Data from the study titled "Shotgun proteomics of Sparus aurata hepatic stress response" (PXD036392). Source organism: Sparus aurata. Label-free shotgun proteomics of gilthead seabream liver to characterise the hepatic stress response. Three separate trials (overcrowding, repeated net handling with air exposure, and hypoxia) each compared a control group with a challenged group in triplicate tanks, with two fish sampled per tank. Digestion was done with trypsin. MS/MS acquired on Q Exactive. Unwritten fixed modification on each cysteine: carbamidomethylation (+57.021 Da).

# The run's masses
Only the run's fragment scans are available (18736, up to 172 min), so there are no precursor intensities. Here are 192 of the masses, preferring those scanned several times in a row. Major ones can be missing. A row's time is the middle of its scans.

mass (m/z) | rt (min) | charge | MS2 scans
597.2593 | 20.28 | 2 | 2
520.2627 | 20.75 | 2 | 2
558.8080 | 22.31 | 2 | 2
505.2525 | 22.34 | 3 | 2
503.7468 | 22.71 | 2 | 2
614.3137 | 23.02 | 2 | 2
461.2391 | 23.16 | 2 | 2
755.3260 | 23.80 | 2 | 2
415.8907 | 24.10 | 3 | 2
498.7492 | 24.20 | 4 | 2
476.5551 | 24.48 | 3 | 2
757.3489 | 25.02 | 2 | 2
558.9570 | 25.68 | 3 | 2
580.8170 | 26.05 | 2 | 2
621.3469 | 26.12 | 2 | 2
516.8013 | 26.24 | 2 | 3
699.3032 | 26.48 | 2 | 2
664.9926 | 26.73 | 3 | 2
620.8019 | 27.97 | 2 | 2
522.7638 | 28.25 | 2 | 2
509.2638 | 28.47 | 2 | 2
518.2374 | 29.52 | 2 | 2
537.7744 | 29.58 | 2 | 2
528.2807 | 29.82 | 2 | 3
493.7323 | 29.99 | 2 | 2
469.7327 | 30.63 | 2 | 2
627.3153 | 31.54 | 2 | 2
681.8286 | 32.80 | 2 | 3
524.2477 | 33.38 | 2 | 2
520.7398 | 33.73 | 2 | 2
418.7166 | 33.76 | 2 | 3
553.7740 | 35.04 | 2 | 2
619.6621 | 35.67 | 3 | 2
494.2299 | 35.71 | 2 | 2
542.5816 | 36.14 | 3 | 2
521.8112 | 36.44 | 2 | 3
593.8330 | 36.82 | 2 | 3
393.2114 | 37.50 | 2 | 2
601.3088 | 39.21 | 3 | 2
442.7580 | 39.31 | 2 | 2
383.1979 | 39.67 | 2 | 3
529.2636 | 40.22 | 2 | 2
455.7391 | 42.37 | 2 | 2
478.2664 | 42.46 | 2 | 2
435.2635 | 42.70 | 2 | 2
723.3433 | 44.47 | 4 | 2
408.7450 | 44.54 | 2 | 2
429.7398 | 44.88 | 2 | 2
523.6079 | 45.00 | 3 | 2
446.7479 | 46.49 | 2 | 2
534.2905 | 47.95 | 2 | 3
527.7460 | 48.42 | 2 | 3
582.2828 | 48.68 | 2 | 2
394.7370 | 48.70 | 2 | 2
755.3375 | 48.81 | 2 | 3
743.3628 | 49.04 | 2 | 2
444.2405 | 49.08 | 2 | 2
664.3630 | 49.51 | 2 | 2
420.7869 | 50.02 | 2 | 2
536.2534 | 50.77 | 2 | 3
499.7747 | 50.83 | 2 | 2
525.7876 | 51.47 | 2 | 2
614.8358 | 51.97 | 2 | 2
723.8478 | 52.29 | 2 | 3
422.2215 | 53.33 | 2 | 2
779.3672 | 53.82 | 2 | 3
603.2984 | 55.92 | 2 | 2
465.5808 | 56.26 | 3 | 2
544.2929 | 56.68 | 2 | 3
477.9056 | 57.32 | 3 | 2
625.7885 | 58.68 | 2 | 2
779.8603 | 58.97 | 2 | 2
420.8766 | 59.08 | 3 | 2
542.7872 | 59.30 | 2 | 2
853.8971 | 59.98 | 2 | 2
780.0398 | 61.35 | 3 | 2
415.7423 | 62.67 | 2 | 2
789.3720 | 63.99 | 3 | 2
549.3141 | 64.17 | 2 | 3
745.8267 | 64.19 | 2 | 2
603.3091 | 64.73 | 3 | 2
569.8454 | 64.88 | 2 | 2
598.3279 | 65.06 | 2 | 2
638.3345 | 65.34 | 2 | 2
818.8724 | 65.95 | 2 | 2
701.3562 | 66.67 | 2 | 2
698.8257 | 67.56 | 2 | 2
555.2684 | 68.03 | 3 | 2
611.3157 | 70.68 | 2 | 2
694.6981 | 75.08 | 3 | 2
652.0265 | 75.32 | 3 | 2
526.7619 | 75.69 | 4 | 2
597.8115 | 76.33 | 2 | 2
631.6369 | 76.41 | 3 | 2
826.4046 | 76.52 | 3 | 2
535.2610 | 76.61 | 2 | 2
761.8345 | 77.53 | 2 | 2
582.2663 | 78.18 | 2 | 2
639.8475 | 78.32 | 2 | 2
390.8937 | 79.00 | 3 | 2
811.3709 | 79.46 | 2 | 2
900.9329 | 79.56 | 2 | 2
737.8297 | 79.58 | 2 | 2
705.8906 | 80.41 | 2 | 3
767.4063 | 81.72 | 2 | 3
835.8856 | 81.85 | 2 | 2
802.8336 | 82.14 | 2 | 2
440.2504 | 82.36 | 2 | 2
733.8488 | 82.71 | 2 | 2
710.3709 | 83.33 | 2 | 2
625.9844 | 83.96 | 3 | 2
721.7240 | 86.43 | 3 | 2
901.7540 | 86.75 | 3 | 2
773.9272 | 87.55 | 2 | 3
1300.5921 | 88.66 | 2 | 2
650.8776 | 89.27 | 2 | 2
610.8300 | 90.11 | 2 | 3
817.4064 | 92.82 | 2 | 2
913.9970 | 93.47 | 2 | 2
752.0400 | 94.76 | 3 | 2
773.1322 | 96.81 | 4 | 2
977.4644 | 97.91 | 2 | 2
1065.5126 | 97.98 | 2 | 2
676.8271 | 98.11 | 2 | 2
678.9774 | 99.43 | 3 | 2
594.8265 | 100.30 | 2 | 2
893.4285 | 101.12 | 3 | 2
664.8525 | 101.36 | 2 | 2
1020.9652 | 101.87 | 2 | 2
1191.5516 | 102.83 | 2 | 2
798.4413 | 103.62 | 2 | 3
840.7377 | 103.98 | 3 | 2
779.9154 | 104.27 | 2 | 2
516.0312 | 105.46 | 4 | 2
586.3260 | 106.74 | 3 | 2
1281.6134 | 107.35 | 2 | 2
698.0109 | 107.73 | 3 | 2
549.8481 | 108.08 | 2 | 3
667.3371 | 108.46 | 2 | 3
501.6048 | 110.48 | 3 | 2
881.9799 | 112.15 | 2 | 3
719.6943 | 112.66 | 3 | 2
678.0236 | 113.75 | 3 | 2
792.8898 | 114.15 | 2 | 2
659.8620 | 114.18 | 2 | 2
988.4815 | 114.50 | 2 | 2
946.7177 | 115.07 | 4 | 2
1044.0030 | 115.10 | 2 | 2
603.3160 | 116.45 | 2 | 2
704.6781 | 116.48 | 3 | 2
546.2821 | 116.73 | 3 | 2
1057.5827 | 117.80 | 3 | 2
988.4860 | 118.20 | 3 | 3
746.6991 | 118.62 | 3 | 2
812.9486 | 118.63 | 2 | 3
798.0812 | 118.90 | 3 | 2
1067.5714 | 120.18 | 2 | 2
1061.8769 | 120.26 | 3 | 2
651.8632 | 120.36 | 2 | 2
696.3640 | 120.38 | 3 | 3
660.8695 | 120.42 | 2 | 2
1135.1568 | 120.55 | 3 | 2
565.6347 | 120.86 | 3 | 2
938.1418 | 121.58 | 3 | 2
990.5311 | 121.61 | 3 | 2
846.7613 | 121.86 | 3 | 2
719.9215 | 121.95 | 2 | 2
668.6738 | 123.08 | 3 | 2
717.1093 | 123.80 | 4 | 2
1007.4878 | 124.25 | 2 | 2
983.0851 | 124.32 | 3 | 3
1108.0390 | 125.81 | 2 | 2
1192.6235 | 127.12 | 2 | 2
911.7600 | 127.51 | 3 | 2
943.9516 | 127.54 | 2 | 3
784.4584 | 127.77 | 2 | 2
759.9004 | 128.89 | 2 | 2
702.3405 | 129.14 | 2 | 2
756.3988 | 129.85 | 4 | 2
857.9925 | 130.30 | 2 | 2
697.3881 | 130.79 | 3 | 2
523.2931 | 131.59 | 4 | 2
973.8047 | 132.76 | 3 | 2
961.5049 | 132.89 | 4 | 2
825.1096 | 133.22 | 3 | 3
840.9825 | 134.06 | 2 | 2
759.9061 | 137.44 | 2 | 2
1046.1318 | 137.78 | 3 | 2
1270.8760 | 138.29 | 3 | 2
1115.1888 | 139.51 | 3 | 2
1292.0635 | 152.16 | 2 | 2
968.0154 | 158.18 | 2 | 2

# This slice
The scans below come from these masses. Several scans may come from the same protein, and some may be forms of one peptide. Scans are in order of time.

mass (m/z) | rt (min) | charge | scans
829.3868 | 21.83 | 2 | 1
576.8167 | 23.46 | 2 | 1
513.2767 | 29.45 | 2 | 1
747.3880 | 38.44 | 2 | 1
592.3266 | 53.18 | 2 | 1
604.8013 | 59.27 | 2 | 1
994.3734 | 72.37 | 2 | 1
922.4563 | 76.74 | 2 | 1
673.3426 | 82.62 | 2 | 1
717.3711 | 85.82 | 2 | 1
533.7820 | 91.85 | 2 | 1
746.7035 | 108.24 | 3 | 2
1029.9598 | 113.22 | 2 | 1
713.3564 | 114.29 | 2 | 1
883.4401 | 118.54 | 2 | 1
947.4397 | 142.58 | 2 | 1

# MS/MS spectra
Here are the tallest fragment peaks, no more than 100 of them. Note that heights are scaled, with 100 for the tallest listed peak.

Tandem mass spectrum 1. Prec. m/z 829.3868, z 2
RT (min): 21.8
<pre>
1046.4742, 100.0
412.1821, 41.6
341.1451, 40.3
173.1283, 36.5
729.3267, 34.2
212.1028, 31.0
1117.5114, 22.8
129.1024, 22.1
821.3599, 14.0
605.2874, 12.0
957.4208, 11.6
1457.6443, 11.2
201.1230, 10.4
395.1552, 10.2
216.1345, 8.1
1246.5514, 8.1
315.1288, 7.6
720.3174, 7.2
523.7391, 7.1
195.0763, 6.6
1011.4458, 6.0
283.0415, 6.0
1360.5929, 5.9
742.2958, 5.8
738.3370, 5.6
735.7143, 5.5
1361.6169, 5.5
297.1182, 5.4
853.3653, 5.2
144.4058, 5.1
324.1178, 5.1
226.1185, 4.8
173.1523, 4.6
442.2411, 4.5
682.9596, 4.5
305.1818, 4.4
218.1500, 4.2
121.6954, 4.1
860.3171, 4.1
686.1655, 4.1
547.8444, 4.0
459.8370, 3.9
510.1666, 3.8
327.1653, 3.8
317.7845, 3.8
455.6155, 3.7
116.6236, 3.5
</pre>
Labelled peaks:
218.1500 → y2
305.1818 → y3
605.2874 → y6
720.3174 → y7
821.3599 → y8
1046.4742 → y10
523.7391 → y10++
1117.5114 → y11
1246.5514 → y12
1360.5929 → y13
1457.6443 → y14
729.3267 → y14++
201.1230 → b2
173.1283 → a2
212.1028 → PN internal
216.1345 → SK internal
226.1185 → PQ internal
297.1182 → NEA-H2O internal
315.1288 → NEA internal
327.1653 → PQT internal
341.1451 → PNE internal
412.1821 → PNEA internal
Best match: TVPNEAPQTN[Deamidated]GNESKA (0.99)
From: Neural cell adhesion molecule 1a (NCAM1, A0A671VUH6)

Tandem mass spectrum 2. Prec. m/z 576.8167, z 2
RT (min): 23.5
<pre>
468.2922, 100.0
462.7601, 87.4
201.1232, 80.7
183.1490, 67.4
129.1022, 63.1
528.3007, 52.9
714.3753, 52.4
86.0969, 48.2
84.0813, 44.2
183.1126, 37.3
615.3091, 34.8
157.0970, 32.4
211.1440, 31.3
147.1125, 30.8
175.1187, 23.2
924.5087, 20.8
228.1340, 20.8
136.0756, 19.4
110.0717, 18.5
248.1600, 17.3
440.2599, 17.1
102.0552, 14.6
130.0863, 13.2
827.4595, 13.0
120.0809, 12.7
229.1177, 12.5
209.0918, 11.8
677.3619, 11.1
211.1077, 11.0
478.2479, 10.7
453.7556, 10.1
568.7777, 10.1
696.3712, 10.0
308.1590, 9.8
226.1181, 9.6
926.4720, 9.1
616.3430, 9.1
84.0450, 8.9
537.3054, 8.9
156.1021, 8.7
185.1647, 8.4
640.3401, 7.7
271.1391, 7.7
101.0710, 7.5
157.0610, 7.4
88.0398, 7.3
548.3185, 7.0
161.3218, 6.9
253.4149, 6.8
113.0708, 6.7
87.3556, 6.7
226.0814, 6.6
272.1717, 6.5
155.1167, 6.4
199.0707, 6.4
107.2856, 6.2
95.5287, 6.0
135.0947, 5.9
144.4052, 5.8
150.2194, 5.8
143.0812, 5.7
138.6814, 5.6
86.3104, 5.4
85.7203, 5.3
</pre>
Labelled peaks:
147.1125 → y1
248.1600 → y2
478.2479 → y4
615.3091 → y5
308.1590 → y5++
714.3753 → y6
827.4595 → y7
924.5087 → y8
462.7601 → y8++
229.1177 → b2
129.1022 → y1-H2O
130.0863 → y1-NH3
696.3712 → y6-H2O
453.7556 → y8-H2O++
211.1077 → b2-H2O
88.0398 → a1
201.1232 → a2
548.3185 → PLVHT internal
677.3619 → PLVHTE internal
84.0450 → Imm-E-H2O
84.0813 → Imm-K-NH3
86.0969 → Imm-L/I
102.0552 → Imm-E
110.0717 → Imm-H
Best match: DIPLVHTETK (0.85)

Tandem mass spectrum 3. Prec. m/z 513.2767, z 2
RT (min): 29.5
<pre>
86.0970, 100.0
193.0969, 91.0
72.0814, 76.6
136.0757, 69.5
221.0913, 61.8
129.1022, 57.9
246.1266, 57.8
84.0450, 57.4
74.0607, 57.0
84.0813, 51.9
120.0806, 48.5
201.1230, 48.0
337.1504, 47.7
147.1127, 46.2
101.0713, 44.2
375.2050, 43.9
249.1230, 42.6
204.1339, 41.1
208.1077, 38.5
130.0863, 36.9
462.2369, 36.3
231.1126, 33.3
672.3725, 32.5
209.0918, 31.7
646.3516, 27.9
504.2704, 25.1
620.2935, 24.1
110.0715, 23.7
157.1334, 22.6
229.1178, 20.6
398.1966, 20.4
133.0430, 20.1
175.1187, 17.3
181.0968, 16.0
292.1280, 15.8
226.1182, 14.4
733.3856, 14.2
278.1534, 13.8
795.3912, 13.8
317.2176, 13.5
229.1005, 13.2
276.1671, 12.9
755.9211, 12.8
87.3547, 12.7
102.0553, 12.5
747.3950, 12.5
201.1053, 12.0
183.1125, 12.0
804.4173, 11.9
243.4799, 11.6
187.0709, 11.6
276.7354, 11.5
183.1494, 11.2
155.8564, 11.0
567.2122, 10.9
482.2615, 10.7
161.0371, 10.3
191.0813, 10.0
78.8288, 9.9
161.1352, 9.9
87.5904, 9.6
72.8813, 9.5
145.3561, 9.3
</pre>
Labelled peaks:
147.1127 → y1
278.1534 → y2
375.2050 → y3
462.2369 → y4
672.3725 → y6
226.1182 → b2
129.1022 → y1-H2O
130.0863 → y1-NH3
208.1077 → b2-H2O
209.0918 → b2-NH3
337.1504 → b3-NH3
101.0713 → a1
504.2704 → prec-H2O++
84.0450 → Imm-Q-NH3
84.0813 → Imm-K-NH3
86.0970 → Imm-L/I
Best match: QPQPISPMK (0.95)
From: Mitochondrial carnitine/acylcarnitine carrier protein (SLC25A20, A0A671YU53)

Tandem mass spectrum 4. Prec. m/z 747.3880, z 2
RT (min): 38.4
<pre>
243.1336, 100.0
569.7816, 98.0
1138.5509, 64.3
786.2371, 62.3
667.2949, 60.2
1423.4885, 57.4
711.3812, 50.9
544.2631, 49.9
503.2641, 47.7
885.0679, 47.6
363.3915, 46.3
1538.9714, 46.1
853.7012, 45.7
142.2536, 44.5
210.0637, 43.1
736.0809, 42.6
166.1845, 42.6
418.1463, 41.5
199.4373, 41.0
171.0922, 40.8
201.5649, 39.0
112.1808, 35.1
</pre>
Labelled peaks:
711.3812 → y6
1138.5509 → y10
569.7816 → y10++
243.1336 → b2
Best match: ELIPSDQQHLSAR (0.90)
From: Crystallin, lambda 1 (CRYL1, A0A671UE50)

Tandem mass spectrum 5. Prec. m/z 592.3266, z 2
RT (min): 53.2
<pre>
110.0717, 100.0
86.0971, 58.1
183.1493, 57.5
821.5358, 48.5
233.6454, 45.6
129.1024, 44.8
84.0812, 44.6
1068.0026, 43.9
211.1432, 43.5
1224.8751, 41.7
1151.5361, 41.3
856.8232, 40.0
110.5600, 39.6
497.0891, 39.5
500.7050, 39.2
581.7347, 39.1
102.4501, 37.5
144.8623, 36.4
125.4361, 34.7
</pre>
Labelled peaks: no ion series assigned
Best match: unknown

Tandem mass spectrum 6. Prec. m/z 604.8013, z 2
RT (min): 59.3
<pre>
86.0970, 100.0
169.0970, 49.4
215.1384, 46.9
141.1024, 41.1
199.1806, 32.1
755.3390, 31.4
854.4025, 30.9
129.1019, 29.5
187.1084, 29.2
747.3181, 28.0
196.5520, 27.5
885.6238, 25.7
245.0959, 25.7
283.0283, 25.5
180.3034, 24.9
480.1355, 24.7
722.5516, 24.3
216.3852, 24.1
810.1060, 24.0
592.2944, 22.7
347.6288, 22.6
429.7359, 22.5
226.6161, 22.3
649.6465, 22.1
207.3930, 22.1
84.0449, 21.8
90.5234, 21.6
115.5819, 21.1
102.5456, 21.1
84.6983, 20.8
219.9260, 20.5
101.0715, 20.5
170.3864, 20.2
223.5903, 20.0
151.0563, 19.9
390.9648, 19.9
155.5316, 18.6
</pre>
Labelled peaks:
755.3390 → y6
854.4025 → y7
187.1084 → b2
129.1019 → y1-H2O
169.0970 → b2-H2O
84.0449 → Imm-E-H2O
Best match: VSPAVFSENMK (0.90)
From: Hydroxymethylglutaryl-CoA synthase (HMGCS1, A0A671Y689)

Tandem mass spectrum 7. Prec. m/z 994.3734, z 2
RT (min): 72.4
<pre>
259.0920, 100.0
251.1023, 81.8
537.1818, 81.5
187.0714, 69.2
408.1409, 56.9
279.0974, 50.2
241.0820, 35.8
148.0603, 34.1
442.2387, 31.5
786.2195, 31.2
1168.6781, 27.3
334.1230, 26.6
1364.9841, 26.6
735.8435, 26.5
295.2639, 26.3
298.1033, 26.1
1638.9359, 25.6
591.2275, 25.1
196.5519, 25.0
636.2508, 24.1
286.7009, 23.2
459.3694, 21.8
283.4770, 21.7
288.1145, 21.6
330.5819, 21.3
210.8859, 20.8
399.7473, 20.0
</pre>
Labelled peaks:
148.0603 → y1
334.1230 → y3
279.0974 → b2
408.1409 → b3
537.1818 → b4
636.2508 → b5
259.0920 → y2-H2O
251.1023 → a2
187.0714 → GE internal
Best match: DYEEVGTDSVGEEDEGEE (0.90)
From: a variant or close relative of Tubulin alpha chain (TUBA4A, A0A671YEZ2)

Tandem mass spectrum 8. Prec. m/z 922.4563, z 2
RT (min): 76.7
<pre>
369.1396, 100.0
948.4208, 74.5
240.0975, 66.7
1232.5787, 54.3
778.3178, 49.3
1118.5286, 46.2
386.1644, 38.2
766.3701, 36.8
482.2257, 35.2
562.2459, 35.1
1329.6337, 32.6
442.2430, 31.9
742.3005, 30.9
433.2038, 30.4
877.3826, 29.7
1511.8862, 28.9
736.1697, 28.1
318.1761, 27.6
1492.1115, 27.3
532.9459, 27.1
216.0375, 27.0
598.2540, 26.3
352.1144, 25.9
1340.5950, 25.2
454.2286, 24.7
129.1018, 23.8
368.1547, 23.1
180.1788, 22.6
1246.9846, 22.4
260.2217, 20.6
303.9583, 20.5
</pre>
Labelled peaks:
318.1761 → y3
433.2038 → y4
562.2459 → y5
778.3178 → y7
877.3826 → y8
948.4208 → y9
1118.5286 → y11
1232.5787 → y12
386.1644 → b3
129.1018 → y1-H2O
240.0975 → b2-NH3
368.1547 → b3-H2O
369.1396 → b3-NH3
482.2257 → b4-NH3
766.3701 → b7-NH3
Best match: QQEILNGIAVTDEN[Deamidated]GNK (0.98)
From: Sidoreflexin (SFXN2, A0A671XAI1)

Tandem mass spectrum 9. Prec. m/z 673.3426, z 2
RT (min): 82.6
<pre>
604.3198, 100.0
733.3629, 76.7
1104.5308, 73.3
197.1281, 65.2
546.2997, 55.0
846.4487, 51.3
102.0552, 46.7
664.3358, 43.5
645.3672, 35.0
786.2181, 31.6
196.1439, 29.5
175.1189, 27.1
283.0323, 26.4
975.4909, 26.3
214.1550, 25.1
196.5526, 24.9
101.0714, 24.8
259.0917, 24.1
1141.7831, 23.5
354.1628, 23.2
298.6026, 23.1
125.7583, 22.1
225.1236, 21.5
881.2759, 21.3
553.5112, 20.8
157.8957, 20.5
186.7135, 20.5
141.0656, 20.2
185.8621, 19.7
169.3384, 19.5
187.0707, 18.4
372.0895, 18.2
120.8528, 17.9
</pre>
Labelled peaks:
175.1189 → y1
604.3198 → y6
733.3629 → y7
846.4487 → y8
975.4909 → y9
1104.5308 → y10
225.1236 → b2-NH3
354.1628 → b3-NH3
101.0714 → a1
214.1550 → a2
664.3358 → prec-H2O++
187.0707 → EG internal
259.0917 → EE internal
102.0552 → Imm-E
Best match: QLEELEGAGMLR (0.99)
From: Crystallin, lambda 1 (CRYL1, A0A671UE50)

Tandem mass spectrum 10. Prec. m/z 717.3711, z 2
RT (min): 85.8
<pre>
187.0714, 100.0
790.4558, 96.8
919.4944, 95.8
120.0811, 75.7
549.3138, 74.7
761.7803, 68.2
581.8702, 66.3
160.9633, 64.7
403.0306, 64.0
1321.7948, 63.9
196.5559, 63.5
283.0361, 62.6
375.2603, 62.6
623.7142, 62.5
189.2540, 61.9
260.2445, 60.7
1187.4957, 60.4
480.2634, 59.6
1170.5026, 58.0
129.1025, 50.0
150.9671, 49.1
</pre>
Labelled peaks:
549.3138 → y4
790.4558 → y6
919.4944 → y7
187.0714 → b2
120.0811 → Imm-F
Best match: EGLSQEQINFIR (0.90)
From: Cytochrome c oxidase assembly factor 3 (COA3, A0A2D1CH89)

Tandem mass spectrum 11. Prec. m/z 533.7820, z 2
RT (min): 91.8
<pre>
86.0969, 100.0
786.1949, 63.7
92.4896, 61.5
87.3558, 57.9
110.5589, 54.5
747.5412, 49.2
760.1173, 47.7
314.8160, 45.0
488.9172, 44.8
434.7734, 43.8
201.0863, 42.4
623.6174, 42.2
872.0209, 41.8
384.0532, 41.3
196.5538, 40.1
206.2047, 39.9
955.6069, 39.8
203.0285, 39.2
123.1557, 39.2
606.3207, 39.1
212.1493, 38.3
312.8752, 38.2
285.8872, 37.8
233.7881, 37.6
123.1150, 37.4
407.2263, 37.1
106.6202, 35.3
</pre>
Labelled peaks:
606.3207 → y6
201.0863 → b2
86.0969 → Imm-L/I
Best match: EAFLPFSAGK (0.60)
From: Cytochrome P450 2J6-like (LOC115591998, A0A671W0W8), if the peptide is right

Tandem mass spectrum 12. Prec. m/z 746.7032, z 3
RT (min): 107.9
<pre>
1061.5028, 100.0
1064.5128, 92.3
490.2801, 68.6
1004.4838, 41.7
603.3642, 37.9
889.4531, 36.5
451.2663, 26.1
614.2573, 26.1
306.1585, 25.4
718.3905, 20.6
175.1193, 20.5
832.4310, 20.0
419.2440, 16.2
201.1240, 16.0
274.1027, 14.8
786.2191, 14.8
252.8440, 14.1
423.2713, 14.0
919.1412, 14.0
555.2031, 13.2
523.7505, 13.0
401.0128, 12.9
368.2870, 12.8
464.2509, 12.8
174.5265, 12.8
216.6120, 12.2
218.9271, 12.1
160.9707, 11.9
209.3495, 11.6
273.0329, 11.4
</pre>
Labelled peaks: no ion series assigned
Best match: unidentified

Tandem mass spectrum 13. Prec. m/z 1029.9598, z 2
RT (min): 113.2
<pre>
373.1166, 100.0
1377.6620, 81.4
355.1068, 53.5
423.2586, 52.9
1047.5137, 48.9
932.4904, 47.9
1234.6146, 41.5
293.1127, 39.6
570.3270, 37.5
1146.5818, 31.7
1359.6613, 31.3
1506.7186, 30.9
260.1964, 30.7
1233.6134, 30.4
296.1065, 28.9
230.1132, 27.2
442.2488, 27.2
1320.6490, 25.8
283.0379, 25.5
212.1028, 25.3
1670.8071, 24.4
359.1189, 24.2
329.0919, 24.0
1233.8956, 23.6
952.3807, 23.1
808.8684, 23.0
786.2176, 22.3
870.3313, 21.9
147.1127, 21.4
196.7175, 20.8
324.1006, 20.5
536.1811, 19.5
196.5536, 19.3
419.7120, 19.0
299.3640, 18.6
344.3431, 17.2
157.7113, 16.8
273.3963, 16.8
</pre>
Labelled peaks:
147.1127 → y1
260.1964 → y2
423.2586 → y3
570.3270 → y4
932.4904 → y7
1047.5137 → y8
1146.5818 → y9
1233.6134 → y10
1320.6490 → y11
1377.6620 → y12
1506.7186 → y13
230.1132 → b2
1359.6613 → y12-H2O
212.1028 → b2-H2O
373.1166 → b3-NH3
536.1811 → b4-NH3
293.1127 → YE internal
296.1065 → CY-CO internal
324.1006 → CY internal
1234.6146 → y10 M+1
Best match: QTCYEGSSVDSFQFYLK (0.99)
From: Histamine N-methyltransferase (hnmt, A0A671XNE4)

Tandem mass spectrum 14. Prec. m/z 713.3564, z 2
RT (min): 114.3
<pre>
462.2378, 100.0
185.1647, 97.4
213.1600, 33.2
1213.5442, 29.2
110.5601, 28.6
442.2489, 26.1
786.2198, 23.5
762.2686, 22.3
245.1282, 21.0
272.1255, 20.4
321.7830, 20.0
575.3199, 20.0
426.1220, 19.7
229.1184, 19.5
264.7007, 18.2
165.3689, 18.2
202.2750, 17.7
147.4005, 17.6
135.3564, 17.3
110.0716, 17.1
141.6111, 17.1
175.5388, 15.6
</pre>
Labelled peaks:
462.2378 → y4
575.3199 → y5
1213.5442 → y10
213.1600 → b2
185.1647 → a2
229.1184 → LD internal
Best match: VLDSSWYLPSMK (0.90)
From: Sulfurtransferase (LOC115576048, A0A671WIK7)

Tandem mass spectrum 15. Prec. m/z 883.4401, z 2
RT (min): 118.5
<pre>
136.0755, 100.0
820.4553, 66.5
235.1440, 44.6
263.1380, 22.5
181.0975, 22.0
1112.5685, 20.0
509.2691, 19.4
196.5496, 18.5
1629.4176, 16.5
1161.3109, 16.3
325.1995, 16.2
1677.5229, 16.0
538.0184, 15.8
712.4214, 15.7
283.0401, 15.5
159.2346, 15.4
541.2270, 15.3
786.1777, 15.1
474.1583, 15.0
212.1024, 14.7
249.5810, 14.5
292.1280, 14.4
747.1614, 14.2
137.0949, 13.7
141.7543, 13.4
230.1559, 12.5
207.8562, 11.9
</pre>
Labelled peaks:
509.2691 → y4
820.4553 → y7
1112.5685 → y9
263.1380 → b2
541.2270 → b4
235.1440 → a2
136.0755 → Imm-Y
Best match: VYYDIYEPTLSQFK (0.90)
From: Protein FAM151A (FAM151A, A0A671XTI7)

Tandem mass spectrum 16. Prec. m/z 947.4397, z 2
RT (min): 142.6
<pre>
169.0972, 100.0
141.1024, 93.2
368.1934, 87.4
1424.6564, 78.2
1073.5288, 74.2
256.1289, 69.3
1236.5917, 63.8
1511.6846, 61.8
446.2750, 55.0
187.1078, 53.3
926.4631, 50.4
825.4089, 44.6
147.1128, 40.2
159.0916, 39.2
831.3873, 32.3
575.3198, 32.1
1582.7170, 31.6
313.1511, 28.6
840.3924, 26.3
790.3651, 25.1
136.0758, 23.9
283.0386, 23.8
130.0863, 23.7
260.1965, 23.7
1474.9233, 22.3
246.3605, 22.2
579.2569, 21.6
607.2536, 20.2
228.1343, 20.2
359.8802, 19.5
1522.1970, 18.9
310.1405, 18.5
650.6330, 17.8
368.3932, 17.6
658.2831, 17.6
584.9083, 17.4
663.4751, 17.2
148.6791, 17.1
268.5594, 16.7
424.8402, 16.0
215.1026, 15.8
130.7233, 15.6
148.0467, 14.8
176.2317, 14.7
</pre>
Labelled peaks:
147.1128 → y1
260.1965 → y2
446.2750 → y3
575.3198 → y4
825.4089 → y6
926.4631 → y7
1073.5288 → y8
1236.5917 → y9
1424.6564 → y11
1511.6846 → y12
1582.7170 → y13
840.3924 → y14++
215.1026 → b2
658.2831 → b7
130.0863 → y1-NH3
831.3873 → y14-H2O++
187.1078 → a2
141.1024 → PA-CO internal
169.0972 → PA internal
256.1289 → PAS internal
313.1511 → PASG internal
607.2536 → PASGMY internal
136.0758 → Imm-Y
159.0916 → Imm-W
Best match: DVPASGMYFTSYEWLK (0.99)
From: Mitochondrial carnitine/acylcarnitine carrier protein (SLC25A20, A0A671YU53)

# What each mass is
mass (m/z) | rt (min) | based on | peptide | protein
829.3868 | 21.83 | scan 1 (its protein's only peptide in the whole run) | TVPNEAPQTN[Deamidated]GNESKA | NCAM1 (rests on one peptide)
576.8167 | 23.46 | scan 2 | DIPLVHTETK | -
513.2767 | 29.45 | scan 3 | QPQPISPMK | SLC25A20
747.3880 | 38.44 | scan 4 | ELIPSDQQHLSAR | CRYL1
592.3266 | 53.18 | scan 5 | unknown | -
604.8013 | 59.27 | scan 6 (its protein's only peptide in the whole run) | VSPAVFSENMK | HMGCS1 (rests on one peptide)
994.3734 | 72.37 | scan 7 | DYEEVGTDSVGEEDEGEE | a variant or close relative of TUBA4A
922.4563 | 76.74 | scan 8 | QQEILNGIAVTDEN[Deamidated]GNK | SFXN2
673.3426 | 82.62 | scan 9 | QLEELEGAGMLR | CRYL1
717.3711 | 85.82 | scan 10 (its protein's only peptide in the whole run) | EGLSQEQINFIR | COA3 (rests on one peptide)
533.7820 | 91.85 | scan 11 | EAFLPFSAGK (uncertain) | Cytochrome P450 2J6-like (A0A671W0W8), if the peptide is right
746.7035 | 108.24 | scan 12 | unknown | -
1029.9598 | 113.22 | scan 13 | QTCYEGSSVDSFQFYLK | hnmt
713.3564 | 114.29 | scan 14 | VLDSSWYLPSMK | Sulfurtransferase (A0A671WIK7)
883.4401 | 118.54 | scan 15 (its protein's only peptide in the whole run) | VYYDIYEPTLSQFK | FAM151A (rests on one peptide)
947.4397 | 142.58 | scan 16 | DVPASGMYFTSYEWLK | SLC25A20

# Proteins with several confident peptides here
- Scans 3 and 16: 2 peptides of Mitochondrial carnitine/acylcarnitine carrier protein (SLC25A20, A0A671YU53). These scans cover residues 4-12 and 179-194 of its 301 residues.
- Scans 4 and 9: 2 peptides of Crystallin, lambda 1 (CRYL1, A0A671UE50). These scans cover residues 52-63 and 287-299 of its 317 residues.